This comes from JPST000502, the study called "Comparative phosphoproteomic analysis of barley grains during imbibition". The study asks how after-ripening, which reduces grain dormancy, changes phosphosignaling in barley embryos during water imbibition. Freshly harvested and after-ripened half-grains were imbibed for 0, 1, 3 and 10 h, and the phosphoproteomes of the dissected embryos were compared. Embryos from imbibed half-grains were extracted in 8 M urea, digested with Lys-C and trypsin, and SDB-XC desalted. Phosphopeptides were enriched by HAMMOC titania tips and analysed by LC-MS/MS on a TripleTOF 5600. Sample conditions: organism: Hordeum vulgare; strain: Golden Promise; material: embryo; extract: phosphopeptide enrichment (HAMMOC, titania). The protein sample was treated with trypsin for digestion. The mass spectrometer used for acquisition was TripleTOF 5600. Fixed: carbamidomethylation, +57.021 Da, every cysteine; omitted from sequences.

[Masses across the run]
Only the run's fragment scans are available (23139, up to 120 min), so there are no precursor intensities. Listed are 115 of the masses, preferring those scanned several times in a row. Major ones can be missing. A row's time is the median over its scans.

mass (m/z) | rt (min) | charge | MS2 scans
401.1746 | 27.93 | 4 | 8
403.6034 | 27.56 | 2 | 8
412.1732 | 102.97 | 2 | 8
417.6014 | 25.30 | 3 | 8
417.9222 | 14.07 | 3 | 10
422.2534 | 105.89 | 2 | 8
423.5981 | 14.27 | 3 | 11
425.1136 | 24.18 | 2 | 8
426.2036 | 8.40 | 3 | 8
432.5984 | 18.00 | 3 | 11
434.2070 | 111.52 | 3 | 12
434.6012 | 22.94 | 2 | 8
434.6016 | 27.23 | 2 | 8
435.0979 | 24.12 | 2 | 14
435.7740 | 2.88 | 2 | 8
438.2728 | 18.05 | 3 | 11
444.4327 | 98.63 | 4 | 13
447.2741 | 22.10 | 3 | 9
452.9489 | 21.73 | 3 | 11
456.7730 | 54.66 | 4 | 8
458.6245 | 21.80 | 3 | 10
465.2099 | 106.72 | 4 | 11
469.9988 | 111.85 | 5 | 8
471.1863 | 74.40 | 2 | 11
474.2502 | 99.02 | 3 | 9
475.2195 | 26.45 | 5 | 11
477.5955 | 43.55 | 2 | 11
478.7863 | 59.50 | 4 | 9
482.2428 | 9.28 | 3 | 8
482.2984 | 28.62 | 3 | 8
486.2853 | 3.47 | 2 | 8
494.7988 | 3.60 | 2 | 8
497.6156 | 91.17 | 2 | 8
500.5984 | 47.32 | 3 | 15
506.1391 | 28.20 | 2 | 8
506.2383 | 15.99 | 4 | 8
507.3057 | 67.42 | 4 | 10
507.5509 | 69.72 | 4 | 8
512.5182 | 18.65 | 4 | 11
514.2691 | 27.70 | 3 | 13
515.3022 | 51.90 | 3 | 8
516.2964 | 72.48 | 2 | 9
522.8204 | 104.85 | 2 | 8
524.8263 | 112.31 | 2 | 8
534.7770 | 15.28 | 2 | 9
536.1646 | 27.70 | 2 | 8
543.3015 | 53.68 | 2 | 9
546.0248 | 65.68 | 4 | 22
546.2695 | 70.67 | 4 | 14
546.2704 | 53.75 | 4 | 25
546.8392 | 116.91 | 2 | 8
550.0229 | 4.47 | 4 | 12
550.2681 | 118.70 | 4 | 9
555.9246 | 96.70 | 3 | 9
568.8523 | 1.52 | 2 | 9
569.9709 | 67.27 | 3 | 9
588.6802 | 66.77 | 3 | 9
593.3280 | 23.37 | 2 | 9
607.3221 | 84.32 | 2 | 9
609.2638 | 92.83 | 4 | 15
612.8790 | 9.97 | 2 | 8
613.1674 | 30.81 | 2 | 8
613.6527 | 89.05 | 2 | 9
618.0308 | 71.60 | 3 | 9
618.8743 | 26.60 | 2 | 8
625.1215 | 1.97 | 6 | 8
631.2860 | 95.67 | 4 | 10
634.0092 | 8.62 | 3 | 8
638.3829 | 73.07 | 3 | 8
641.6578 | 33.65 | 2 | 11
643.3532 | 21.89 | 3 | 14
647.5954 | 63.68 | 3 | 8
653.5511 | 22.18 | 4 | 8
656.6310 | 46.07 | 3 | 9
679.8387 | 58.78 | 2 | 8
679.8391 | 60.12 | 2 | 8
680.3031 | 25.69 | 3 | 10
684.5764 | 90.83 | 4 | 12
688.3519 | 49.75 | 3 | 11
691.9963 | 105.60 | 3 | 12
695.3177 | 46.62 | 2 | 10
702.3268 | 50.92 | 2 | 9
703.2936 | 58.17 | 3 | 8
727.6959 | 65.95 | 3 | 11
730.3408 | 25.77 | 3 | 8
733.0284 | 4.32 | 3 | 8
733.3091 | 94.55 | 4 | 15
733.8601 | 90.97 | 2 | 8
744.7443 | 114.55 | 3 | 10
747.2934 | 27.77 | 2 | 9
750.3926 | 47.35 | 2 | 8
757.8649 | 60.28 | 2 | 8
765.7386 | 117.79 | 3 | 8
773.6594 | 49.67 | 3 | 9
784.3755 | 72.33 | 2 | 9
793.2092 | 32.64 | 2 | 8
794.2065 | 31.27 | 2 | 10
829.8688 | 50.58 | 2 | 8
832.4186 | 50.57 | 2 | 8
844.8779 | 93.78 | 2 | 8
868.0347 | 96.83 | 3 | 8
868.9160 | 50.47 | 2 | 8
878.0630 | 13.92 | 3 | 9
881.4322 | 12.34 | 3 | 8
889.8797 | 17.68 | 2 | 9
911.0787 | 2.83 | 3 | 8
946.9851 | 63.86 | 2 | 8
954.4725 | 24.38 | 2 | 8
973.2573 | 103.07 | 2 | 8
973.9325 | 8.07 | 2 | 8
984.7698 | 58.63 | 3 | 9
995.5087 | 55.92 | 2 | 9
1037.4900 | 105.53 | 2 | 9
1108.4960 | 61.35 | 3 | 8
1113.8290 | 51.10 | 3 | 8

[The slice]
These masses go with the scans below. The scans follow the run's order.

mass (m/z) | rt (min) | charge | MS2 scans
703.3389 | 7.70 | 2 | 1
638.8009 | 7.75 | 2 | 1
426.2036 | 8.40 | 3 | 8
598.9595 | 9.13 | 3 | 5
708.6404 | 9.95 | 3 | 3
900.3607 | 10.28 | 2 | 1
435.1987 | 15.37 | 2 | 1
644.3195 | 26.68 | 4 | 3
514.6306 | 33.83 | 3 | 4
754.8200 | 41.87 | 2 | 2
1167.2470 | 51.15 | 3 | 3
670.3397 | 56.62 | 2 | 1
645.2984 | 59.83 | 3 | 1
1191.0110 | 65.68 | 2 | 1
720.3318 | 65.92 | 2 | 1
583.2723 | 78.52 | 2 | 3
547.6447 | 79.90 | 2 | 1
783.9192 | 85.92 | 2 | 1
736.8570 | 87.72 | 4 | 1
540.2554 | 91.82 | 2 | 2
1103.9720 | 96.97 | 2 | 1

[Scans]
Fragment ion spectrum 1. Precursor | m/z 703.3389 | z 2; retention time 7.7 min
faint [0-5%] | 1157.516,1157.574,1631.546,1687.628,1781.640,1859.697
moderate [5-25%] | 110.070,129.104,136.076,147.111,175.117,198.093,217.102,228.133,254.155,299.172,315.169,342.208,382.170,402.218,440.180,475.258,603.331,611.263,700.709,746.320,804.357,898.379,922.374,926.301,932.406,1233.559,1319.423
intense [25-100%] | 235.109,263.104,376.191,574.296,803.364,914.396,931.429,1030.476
Interpretation: DFIVQGGDPSGTGR (prob. 0.90)
Labelled peaks: y1 (175.12); y6 (574.30); y9 (803.36); y10 (931.43); y11 (1030.48); b2 (263.10); b3 (376.19); b4 (475.26); y10-NH3 (914.40); b12-NH3 (1157.52); a2 (235.11); VQ internal (228.13)

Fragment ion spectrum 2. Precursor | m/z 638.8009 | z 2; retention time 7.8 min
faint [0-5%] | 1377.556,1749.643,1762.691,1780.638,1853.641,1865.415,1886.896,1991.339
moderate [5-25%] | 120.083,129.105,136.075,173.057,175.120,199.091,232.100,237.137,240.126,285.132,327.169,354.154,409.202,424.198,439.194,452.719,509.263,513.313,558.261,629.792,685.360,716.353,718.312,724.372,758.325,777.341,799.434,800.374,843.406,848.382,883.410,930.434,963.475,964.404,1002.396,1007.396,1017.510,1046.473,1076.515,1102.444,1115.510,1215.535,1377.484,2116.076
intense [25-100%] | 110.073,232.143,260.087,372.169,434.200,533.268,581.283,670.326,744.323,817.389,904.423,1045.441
Interpretation: DGSLSFHVSDGR (prob. 0.99)
Labelled peaks: y1 (175.12); y2 (232.14); y4 (434.20); y5 (533.27); y6 (670.33); y7 (817.39); y7²⁺ (409.20); y8 (904.42); y8²⁺ (452.72); y9 (1017.51); y9²⁺ (509.26); y11²⁺ (581.28); b2 (173.06); b3 (260.09); b7 (744.32); b8 (843.41); b9 (930.43); b10 (1045.44); y7-NH3 (800.37); p-H2O²⁺ (629.79); HV internal (237.14); FH internal (285.13); SFH-H2O internal (354.15); SFH internal (372.17); HVSD internal (439.19); immonium H (110.07); immonium F (120.08)

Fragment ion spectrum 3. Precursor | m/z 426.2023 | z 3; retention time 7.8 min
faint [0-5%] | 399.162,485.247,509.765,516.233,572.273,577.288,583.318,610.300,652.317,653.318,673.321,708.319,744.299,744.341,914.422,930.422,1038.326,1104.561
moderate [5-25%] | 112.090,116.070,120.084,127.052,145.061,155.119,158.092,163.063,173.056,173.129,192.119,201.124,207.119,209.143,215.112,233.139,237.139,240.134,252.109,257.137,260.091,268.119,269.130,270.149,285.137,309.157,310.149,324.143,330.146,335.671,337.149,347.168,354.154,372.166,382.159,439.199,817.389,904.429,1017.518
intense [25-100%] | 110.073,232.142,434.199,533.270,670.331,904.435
The same neutral mass as scan 2, in a different charge state and at about the same time. Recurring here: scan 2's b9, y2, y4, y5, y6, y7, y8 and y9.
Interpretation: DGSLSFHVSDGR (prob. 0.99)
Labelled peaks: y2 (232.14); y3 (347.17); y4 (434.20); y5 (533.27); y6 (670.33); y6²⁺ (335.67); y7 (817.39); y8 (904.43); y9 (1017.52); y10 (1104.56); b2 (173.06); b3 (260.09); b7 (744.34); b9 (930.42); y1-NH3 (158.09); y2-NH3 (215.11); y3-NH3 (330.15); y5-NH3 (516.23); y6-H2O (652.32); y11-H2O²⁺ (572.27); a2 (145.06); SL-CO internal (173.13); SL internal (201.12); FH internal (285.14); SFH internal (372.17); HVSD internal (439.20); immonium H (110.07)

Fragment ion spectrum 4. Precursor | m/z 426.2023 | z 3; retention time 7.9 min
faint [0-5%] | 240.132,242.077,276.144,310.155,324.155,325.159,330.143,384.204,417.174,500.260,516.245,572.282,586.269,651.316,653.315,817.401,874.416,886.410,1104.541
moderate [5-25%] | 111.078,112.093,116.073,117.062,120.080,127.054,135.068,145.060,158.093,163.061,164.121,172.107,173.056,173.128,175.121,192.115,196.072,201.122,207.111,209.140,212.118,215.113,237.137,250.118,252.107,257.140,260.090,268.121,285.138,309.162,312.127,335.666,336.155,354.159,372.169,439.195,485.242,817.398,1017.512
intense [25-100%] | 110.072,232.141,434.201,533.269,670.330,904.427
The same precursor as scan 3 and at about the same time. Shared peaks include scan 3's y4, y5, y6, y6²⁺, y7, y8, y9 and y10.
Interpretation: DGSLSFHVSDGR (prob. 0.99)
Labelled peaks: y1 (175.12); y2 (232.14); y4 (434.20); y5 (533.27); y6 (670.33); y6²⁺ (335.67); y7 (817.40); y8 (904.43); y9 (1017.51); y10 (1104.54); b2 (173.06); b3 (260.09); y1-NH3 (158.09); y2-NH3 (215.11); y3-NH3 (330.14); y4-NH3 (417.17); y5-NH3 (516.25); y8-H2O (886.41); y9-H2O²⁺ (500.26); y11-H2O²⁺ (572.28); b3-H2O (242.08); a2 (145.06); SL-CO internal (173.13); SL internal (201.12); HV-CO internal (209.14); HV internal (237.14); SFH-H2O internal (354.16); SFH internal (372.17); FHV internal (384.20); HVSD internal (439.20); immonium H (110.07); immonium F (120.08)

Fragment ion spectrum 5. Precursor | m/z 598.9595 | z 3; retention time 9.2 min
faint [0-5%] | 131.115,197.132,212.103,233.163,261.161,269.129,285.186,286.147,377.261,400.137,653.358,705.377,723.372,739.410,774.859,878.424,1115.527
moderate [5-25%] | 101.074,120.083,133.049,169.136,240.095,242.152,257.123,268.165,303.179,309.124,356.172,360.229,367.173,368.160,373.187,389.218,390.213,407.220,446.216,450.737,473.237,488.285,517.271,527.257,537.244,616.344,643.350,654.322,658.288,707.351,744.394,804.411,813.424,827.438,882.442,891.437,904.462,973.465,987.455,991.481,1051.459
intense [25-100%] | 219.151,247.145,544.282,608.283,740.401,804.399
Interpretation: VFLQQQCSPVAM(+15.99)SQR (prob. 0.99)
Labelled peaks: y2 (303.18); y3 (390.21); y4 (537.24); y4²⁺ (269.13); y5 (608.28); y6 (707.35); y7 (804.40); y8 (891.44); y8²⁺ (446.22); y9 (1051.46); y13²⁺ (774.86); b2 (247.15); b3 (360.23); b4 (488.29); b5 (616.34); b6 (744.39); b8 (991.48); y2-NH3 (286.15); y3-NH3 (373.19); y5-CH4SO (544.28); y6-CH4SO (643.35); y7-CH4SO (740.40); y8-CH4SO (827.44); y10-CH4SO (1115.53); b8-H2O (973.47); a2 (219.15); FL-CO internal (233.16); LQ internal (242.15); QQ internal (257.12); FL internal (261.16); PVA internal (268.17); FLQ internal (389.22); immonium F (120.08)

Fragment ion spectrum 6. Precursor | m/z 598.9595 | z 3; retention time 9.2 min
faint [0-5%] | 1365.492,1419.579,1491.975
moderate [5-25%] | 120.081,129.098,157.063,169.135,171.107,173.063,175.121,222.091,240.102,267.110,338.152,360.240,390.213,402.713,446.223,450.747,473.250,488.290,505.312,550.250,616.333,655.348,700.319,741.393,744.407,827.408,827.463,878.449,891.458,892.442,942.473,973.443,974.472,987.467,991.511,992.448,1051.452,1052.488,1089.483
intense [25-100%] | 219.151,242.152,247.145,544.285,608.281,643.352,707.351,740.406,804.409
Same precursor as scan 5 and at about the same time. The peaks in common include scan 5's b4, b6, y3, y5, y6, y7, y8²⁺ and y9.
Interpretation: VFLQQQCSPVAM(+15.99)SQR (prob. 0.99)
Labelled peaks: y1 (175.12); y3 (390.21); y5 (608.28); y6 (707.35); y7 (804.41); y7²⁺ (402.71); y8²⁺ (446.22); y9 (1051.45); b2 (247.15); b4 (488.29); b6 (744.41); y4-CH4SO (473.25); y5-CH4SO (544.29); y6-CH4SO (643.35); y7-CH4SO (740.41); y9-CH4SO (987.47); b8-H2O (973.44); a2 (219.15); LQ internal (242.15); immonium F (120.08)

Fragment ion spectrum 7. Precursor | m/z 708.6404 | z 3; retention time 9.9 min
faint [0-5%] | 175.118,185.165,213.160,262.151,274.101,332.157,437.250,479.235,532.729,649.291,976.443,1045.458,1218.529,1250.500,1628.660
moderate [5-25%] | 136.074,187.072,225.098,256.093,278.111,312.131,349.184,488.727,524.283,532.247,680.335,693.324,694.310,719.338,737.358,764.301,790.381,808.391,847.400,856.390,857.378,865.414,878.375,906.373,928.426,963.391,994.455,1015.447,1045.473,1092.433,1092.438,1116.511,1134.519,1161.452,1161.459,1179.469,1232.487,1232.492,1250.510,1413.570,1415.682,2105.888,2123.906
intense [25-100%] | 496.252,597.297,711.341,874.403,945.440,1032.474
Interpretation: VISHSS(+79.97)SGAGESAYNTFSSR (prob. 0.50) or VISHSSS(+79.97)GAGESAYNTFSSR (prob. 0.45)
The peaks do not settle the modification site.
Labelled peaks (first sequence): y1 (175.12); y2 (262.15); y3 (349.18); y4 (496.25); y5 (597.30); y6 (711.34); y7 (874.40); y8 (945.44); y9 (1032.47); y11 (1218.53); b2 (213.16); b4 (437.25); b5 (524.28); b9 (906.37); b10 (963.39); b11 (1092.44); b12 (1179.47); b13 (1250.51); b14 (1413.57); b15²⁺ (764.30); b16 (1628.66); y3-NH3 (332.16); y6-H2O (693.32); y6-NH3 (694.31); y7-H2O (856.39); y7-NH3 (857.38); y8-NH3 (928.43); y9-NH3 (1015.45); b7-H3PO4 (680.34); b8-H3PO4 (737.36); b9-H3PO4 (808.39); b10-H3PO4 (865.41); b11-H3PO4 (994.46); b12-H2O (1161.46); b13-H2O (1232.49); a2 (185.17); a9 (878.38); p (2123.91); GE internal (187.07); SH internal (225.10); SHS internal (312.13); immonium Y (136.07)

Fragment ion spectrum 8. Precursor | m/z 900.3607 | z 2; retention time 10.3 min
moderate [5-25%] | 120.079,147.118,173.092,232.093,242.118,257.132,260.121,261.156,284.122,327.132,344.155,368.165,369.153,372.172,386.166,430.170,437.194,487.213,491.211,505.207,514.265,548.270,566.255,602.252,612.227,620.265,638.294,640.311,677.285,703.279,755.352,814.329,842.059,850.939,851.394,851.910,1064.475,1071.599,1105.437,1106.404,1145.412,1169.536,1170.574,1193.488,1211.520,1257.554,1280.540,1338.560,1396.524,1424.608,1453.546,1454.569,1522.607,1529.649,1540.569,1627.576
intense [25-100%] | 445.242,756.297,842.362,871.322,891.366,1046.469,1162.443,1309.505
Interpretation: TASSGSFGSFDGSS(+79.97)PSNK (prob. 0.95)
Labelled peaks: y2 (261.16); y4 (445.24); y5 (612.23); y7 (756.30); y8 (871.32); y10 (1105.44); y11 (1162.44); y12 (1309.51); y13 (1396.52); y14 (1453.55); y15 (1540.57); y16²⁺ (814.33); b2 (173.09); b3 (260.12); b6 (491.21); y5-H3PO4 (514.27); y11-H3PO4 (1064.48); y11-NH3 (1145.41); y12-H3PO4 (1211.52); y15-H2O (1522.61); y16-H3PO4 (1529.65); b5-H2O (386.17); b7-H2O (620.27); b8-H2O (677.29); p-H2O²⁺ (891.37); SSG internal (232.09); immonium F (120.08)

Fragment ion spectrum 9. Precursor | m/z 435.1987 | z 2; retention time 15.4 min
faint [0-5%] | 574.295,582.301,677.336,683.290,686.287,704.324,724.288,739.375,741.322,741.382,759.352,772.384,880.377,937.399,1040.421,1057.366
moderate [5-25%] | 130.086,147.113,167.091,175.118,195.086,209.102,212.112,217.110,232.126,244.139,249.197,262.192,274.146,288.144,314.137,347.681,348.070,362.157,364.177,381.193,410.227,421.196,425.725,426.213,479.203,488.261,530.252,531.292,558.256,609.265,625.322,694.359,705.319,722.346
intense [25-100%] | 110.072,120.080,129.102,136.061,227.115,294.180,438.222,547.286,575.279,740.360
Interpretation: unidentified

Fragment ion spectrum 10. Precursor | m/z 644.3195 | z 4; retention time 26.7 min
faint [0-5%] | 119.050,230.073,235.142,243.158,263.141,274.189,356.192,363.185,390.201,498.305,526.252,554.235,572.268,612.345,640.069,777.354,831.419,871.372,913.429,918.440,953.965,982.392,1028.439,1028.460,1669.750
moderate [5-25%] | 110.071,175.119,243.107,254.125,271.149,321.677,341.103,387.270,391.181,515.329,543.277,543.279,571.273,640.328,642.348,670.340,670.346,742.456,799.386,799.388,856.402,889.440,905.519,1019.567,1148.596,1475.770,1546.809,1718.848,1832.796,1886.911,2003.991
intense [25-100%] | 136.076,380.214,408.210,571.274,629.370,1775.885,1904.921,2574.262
Interpretation: RNHYVEGGDAGNRENYINQLVR (prob. 0.99)
Labelled peaks: y1 (175.12); y2 (274.19); y3 (387.27); y4 (515.33); y5 (629.37); y6 (742.46); y7 (905.52); y8 (1019.57); y9 (1148.60); y12 (1475.77); y13 (1546.81); y14²⁺ (831.42); y15 (1718.85); y16 (1775.89); y17 (1904.92); y18 (2003.99); b2 (271.15); b3 (408.21); b4 (571.27); b5 (670.34); b6 (799.39); b7 (856.40); b8 (913.43); b9 (1028.46); b15 (1669.75); b16 (1832.80); y4-NH3 (498.31); y5-NH3 (612.35); y17-H2O (1886.91); b2-NH3 (254.13); b3-H2O (390.20); b3-NH3 (391.18); a2 (243.16); a3 (380.21); a4 (543.28); a5 (642.35); p-NH3⁴⁺ (640.07); p (2574.26); YV-CO internal (235.14); NQ internal (243.11); YV internal (263.14); INQ internal (356.19); immonium H (110.07); immonium Y (136.08)

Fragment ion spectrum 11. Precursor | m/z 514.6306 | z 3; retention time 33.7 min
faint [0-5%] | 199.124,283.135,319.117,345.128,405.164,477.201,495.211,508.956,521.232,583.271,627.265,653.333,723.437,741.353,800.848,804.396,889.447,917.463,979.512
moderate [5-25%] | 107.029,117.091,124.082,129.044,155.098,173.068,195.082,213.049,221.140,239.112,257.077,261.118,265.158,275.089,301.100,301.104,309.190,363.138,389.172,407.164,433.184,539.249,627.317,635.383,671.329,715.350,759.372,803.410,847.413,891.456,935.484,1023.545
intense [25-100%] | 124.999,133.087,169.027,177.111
Interpretation: no confident match

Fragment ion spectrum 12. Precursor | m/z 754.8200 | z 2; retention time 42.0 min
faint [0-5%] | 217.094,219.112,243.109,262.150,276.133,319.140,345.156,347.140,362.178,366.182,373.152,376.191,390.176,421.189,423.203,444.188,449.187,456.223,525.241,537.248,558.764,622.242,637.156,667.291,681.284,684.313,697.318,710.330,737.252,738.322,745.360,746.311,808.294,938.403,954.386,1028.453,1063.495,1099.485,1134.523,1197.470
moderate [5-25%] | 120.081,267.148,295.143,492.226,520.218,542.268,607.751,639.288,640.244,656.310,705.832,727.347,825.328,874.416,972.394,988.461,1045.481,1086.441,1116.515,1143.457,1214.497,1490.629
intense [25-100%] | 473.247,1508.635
Interpretation: FFAGNFANS(+79.97)PNSR (prob. 0.99)
Labelled peaks: y2 (262.15); y3 (376.19); y4 (473.25); y5 (640.24); y7 (825.33); y8 (972.39); y9 (1086.44); y10 (1143.46); y11 (1214.50); y11²⁺ (607.75); y12²⁺ (681.28); b2 (295.14); b3 (366.18); b4 (423.20); b5 (537.25); b6 (684.31); y4-NH3 (456.22); y5-H3PO4 (542.27); y5-H2O (622.24); y6-H3PO4 (656.31); y6-NH3 (737.25); y7-H3PO4 (727.35); y7-NH3 (808.29); y8-H3PO4 (874.42); y8-H2O (954.39); y9-H3PO4 (988.46); y10-H3PO4 (1045.48); y11-H3PO4 (1116.52); y11-NH3 (1197.47); y11-H3PO4²⁺ (558.76); b5-NH3 (520.22); b6-NH3 (667.29); b7-NH3 (738.32); a2 (267.15); p-H3PO4²⁺ (705.83); p-NH3²⁺ (746.31); p (1508.64); FA internal (219.11); AGN internal (243.11); FAG internal (276.13); GNF internal (319.14); FAGN internal (390.18); immonium F (120.08)

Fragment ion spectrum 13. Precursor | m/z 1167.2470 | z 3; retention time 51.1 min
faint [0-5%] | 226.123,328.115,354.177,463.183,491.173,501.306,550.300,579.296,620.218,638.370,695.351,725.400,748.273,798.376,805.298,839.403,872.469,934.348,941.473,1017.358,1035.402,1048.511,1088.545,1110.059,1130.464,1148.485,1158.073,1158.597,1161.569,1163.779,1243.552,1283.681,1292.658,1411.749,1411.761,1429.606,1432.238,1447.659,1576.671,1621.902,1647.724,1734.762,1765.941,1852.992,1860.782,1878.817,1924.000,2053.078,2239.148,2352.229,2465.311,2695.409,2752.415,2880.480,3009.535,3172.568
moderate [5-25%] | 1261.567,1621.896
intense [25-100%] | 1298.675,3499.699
Interpretation: DPDYEQGETLLWEASGSPLIPLSEFSHPSVAK (prob. 0.85)
Labelled peaks: y5 (501.31); y6 (638.37); y7 (725.40); y8 (872.47); y10 (1088.55); y12 (1298.68); y13 (1411.76); y15 (1621.90); y17 (1765.94); y18 (1852.99); y19 (1924.00); y20 (2053.08); y21 (2239.15); y22 (2352.23); y23 (2465.31); y24²⁺ (1283.68); y25 (2695.41); y26 (2752.42); y27 (2880.48); y28 (3009.54); y29 (3172.57); b3 (328.12); b4 (491.17); b5 (620.22); b6 (748.27); b7 (805.30); b8 (934.35); b9 (1035.40); b10 (1148.49); b11 (1261.57); b12 (1447.66); b13 (1576.67); b14 (1647.72); b15 (1734.76); b17 (1878.82); y27-NH3²⁺ (1432.24); b10-H2O (1130.46); b11-H2O (1243.55); b12-H2O (1429.61); b17-H2O (1860.78); a4 (463.18); p-NH3³⁺ (1161.57); p (3499.70)

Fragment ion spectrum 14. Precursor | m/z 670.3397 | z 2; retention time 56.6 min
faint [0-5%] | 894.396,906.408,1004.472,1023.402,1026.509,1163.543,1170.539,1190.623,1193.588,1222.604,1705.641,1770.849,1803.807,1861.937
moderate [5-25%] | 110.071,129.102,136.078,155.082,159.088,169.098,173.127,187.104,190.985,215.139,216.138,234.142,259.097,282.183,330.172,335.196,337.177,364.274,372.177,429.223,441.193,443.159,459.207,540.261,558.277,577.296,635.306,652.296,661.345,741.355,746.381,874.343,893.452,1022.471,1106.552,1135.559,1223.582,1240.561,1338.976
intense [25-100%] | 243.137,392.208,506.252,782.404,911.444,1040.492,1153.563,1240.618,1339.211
Interpretation: VSLEELYNGTSK (prob. 0.99)
Labelled peaks: y2 (234.14); y3 (335.20); y4 (392.21); y5 (506.25); y7 (782.40); y8 (911.44); y9 (1040.49); y10 (1153.56); y10²⁺ (577.30); y11 (1240.62); b2 (187.10); b5 (558.28); b10 (1106.55); b11 (1193.59); y1-H2O (129.10); y2-H2O (216.14); y6-NH3 (652.30); y8-H2O (893.45); y9-H2O (1022.47); y10-H2O (1135.56); y11-H2O (1222.60); y11-NH3 (1223.58); b2-H2O (169.10); b3-H2O (282.18); b5-H2O (540.26); p-H2O²⁺ (661.35); LEE internal (372.18); SLEE internal (459.21); immonium Y (136.08)

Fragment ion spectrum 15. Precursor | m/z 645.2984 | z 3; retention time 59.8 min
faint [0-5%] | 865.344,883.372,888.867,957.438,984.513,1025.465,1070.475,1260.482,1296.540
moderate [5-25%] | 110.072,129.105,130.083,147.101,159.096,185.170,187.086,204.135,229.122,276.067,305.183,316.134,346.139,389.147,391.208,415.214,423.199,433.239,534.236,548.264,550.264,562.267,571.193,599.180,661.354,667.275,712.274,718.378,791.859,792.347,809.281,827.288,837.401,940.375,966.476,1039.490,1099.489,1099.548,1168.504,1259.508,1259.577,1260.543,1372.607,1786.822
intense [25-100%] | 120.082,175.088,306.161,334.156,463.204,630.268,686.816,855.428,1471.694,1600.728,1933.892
Interpretation: FWEVICDEHGIDQTGK (prob. 0.99)
Labelled peaks: y2 (204.14); y3 (305.18); y4 (433.24); y5 (548.26); y6 (661.35); y7 (718.38); y8 (855.43); y10 (1099.49); y10²⁺ (550.26); y11 (1259.51); y11²⁺ (630.27); y12 (1372.61); y12²⁺ (686.82); y13 (1471.69); y14 (1600.73); y15 (1786.82); b2 (334.16); b3 (463.20); b4 (562.27); y9-H2O (966.48); y14-H2O²⁺ (791.86); y14-NH3²⁺ (792.35); a2 (306.16); p (1933.89); CD internal (276.07); ICD internal (389.15); HGID internal (423.20); immonium H (110.07); immonium F (120.08)

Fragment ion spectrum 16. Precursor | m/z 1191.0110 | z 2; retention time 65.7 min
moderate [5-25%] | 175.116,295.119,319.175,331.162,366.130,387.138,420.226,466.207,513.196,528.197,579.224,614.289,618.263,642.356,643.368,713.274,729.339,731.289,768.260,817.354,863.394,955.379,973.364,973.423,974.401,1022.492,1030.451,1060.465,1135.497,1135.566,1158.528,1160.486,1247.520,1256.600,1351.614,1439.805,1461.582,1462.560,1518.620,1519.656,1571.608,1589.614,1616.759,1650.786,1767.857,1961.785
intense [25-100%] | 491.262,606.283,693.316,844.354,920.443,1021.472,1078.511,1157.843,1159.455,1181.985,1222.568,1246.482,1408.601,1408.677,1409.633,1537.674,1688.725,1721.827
Interpretation: DSYFM(+15.99)AIEGESGGTGAVSDATGSR (prob. 0.99)
Labelled peaks: y1 (175.12); y3 (319.18); y4 (420.23); y5 (491.26); y6 (606.28); y7 (693.32); y10 (920.44); y11 (1021.47); y12 (1078.51); y14 (1222.57); y15 (1351.61); y17 (1537.67); y18 (1650.79); y19 (1721.83); b3 (366.13); b4 (513.20); b7 (844.35); b10 (1159.46); b11 (1246.48); b14 (1461.58); b15 (1518.62); b16 (1589.61); b17 (1688.73); b20 (1961.79); y17-H2O (1519.66); y18-NH3²⁺ (817.35); b6-H2O (713.27); b8-H2O (955.38); b16-H2O (1571.61); p-H2O²⁺ (1181.99)

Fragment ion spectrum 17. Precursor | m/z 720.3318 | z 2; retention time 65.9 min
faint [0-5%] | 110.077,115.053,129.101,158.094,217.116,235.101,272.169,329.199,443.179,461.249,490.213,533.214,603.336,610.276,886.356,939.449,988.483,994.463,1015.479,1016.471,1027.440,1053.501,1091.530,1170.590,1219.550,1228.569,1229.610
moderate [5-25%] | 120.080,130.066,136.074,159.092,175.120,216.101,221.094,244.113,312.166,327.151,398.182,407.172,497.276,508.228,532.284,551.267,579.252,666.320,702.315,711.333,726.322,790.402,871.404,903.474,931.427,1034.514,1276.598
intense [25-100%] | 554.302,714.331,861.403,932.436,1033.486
Interpretation: YGWTAFCGPAGPR (prob. 0.99)
Labelled peaks: y1 (175.12); y2 (272.17); y3 (329.20); y5 (497.28); y6 (554.30); y7 (714.33); y8 (861.40); y9 (932.44); y10 (1033.49); y11 (1219.55); y11²⁺ (610.28); y12 (1276.60); b2 (221.09); b3 (407.17); b4 (508.23); b5 (579.25); b6 (726.32); b7 (886.36); y1-NH3 (158.09); y3-NH3 (312.17); y10-H2O (1015.48); y10-NH3 (1016.47); b4-H2O (490.21); p-H2O²⁺ (711.33); immonium F (120.08); immonium Y (136.07); immonium W (159.09)

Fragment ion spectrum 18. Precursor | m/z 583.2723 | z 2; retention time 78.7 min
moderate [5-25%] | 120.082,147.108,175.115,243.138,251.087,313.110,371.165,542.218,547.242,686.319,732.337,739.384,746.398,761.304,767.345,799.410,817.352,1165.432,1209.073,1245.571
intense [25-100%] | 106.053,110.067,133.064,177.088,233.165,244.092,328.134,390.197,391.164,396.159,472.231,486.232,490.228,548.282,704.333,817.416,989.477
Interpretation: DQFIEALGDAS (prob. 0.99)
Labelled peaks: y2 (177.09); b2 (244.09); b3 (391.16); b6 (704.33); b7 (817.42); b9 (989.48); b4-H2O (486.23); b6-H2O (686.32); b7-H2O (799.41); immonium F (120.08)

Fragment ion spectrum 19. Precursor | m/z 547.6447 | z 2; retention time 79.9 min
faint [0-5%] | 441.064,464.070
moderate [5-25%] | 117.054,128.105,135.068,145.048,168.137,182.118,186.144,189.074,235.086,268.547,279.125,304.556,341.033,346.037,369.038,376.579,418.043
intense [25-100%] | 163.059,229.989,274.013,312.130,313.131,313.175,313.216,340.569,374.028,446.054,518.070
Interpretation: no reliable match

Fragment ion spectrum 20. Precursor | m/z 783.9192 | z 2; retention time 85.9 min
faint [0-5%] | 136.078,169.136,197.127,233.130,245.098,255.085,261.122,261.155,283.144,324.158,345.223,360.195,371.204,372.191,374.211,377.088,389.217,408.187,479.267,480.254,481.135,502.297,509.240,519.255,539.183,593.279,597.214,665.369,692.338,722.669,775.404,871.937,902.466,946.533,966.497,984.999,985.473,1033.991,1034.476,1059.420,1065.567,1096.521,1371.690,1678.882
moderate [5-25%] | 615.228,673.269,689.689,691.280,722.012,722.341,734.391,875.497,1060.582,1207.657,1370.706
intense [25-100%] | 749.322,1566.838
Interpretation: VPYFNAPIYLQNK (prob. 0.99)
Labelled peaks: y2 (261.16); y3 (389.22); y4 (502.30); y5 (665.37); y7 (875.50); y8 (946.53); y9 (1060.58); y10 (1207.66); y11 (1370.71); y12²⁺ (734.39); b2 (197.13); b3 (360.20); b6 (692.34); b8 (902.47); y3-H2O (371.20); y3-NH3 (372.19); a2 (169.14); p-NH3²⁺ (775.40); p (1566.84); YLQN internal (519.26); immonium Y (136.08)

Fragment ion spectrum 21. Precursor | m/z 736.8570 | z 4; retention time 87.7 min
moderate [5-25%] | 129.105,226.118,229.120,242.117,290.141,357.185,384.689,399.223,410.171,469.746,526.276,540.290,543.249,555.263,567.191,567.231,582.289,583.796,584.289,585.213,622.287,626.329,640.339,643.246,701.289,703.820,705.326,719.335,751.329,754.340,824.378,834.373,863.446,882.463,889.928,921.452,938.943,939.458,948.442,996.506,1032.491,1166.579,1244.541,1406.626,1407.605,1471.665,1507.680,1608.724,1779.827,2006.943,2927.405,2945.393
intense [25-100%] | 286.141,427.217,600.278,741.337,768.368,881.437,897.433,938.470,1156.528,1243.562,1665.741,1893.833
Interpretation: GGNKGEGPAIGIDLGTTYSCVGVWQHDR (prob. 0.99)
Labelled peaks: y2 (290.14); y4 (555.26); y5 (741.34); y7 (897.43); y8 (996.51); y9 (1156.53); y10 (1243.56); y10²⁺ (622.29); y11 (1406.63); y11²⁺ (703.82); y12 (1507.68); y12²⁺ (754.34); y13 (1608.72); y14 (1665.74); y15²⁺ (889.93); y16 (1893.83); y17 (2006.94); y18²⁺ (1032.49); b4 (357.19); b6 (543.25); b7 (600.28); b9 (768.37); b9²⁺ (384.69); b10 (881.44); b11 (938.47); b11²⁺ (469.75); b12²⁺ (526.28); b13 (1166.58); b13²⁺ (583.80); b14²⁺ (640.34); y3-NH3 (410.17); y14-H2O²⁺ (824.38); b9-NH3 (751.33); b10-H2O (863.45); b11-NH3 (921.45); GPA internal (226.12); ID internal (229.12); GID internal (286.14); IGID internal (399.22); WQHD internal (567.23)

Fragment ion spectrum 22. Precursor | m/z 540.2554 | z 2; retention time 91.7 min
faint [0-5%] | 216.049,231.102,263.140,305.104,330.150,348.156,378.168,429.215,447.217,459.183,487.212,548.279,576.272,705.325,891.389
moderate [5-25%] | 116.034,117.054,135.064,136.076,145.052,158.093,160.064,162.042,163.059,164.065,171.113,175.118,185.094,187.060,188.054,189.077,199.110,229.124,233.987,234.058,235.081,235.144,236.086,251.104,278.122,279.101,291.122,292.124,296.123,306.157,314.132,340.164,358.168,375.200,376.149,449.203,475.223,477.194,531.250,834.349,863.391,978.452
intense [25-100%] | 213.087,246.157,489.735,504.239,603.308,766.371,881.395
Interpretation: TPDYVEEAR (prob. 0.99)
Labelled peaks: y1 (175.12); y2 (246.16); y3 (375.20); y4 (504.24); y5 (603.31); y6 (766.37); y7 (881.40); y8 (978.45); y8²⁺ (489.74); b2 (199.11); b3 (314.13); b4 (477.19); b5 (576.27); b7 (834.35); y1-NH3 (158.09); y3-NH3 (358.17); y4-NH3 (487.21); y7-H2O (863.39); b3-H2O (296.12); b4-H2O (459.18); a2 (171.11); a4 (449.20); p-H2O²⁺ (531.25); PD internal (213.09); YV-CO internal (235.14); YV internal (263.14); PDY internal (376.15); DYV internal (378.17); immonium Y (136.08)

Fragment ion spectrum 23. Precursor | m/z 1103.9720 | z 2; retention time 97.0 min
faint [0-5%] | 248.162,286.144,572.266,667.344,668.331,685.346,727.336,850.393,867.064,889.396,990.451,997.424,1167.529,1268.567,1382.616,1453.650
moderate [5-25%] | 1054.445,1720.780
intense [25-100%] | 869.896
Interpretation: DAVANTLGM(+15.99)GGDNTSTAKDT(+79.97)TA (prob. 0.20) or DAVANTLGM(+15.99)GGDNTS(+79.97)TAKDTTA (prob. 0.15) or DAVANTLGM(+15.99)GGDNTSTAKDTT(+79.97)A (prob. 0.15) or DAVANTLGM(+15.99)GGDNTST(+79.97)AKDTTA (prob. 0.05)
The peaks do not settle the modification site.
Labelled peaks (first sequence): b3 (286.14); b6 (572.27); b7 (685.35); b9 (889.40); b18 (1720.78); b7-H2O (667.34); b7-NH3 (668.33)

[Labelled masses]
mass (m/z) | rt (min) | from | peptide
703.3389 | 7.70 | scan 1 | DFIVQGGDPSGTGR
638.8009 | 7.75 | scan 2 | DGSLSFHVSDGR
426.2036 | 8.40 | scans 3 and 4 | DGSLSFHVSDGR
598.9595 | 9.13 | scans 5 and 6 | VFLQQQCSPVAM(+15.99)SQR
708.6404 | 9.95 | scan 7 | VISHSS(+79.97)SGAGESAYNTFSSR (site uncertain)
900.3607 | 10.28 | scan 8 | TASSGSFGSFDGSS(+79.97)PSNK
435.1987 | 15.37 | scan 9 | not assigned
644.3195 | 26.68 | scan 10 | RNHYVEGGDAGNRENYINQLVR
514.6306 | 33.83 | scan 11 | not assigned
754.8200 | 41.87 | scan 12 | FFAGNFANS(+79.97)PNSR
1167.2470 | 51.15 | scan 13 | DPDYEQGETLLWEASGSPLIPLSEFSHPSVAK
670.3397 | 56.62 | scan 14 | VSLEELYNGTSK
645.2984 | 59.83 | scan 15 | FWEVICDEHGIDQTGK
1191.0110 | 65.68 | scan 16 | DSYFM(+15.99)AIEGESGGTGAVSDATGSR
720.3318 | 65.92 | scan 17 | YGWTAFCGPAGPR
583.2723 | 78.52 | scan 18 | DQFIEALGDAS
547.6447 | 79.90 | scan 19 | not assigned
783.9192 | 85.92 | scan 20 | VPYFNAPIYLQNK
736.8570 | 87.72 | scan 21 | GGNKGEGPAIGIDLGTTYSCVGVWQHDR
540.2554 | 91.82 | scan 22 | TPDYVEEAR
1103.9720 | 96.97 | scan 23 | DAVANTLGM(+15.99)GGDNTSTAKDT(+79.97)TA (only a guess)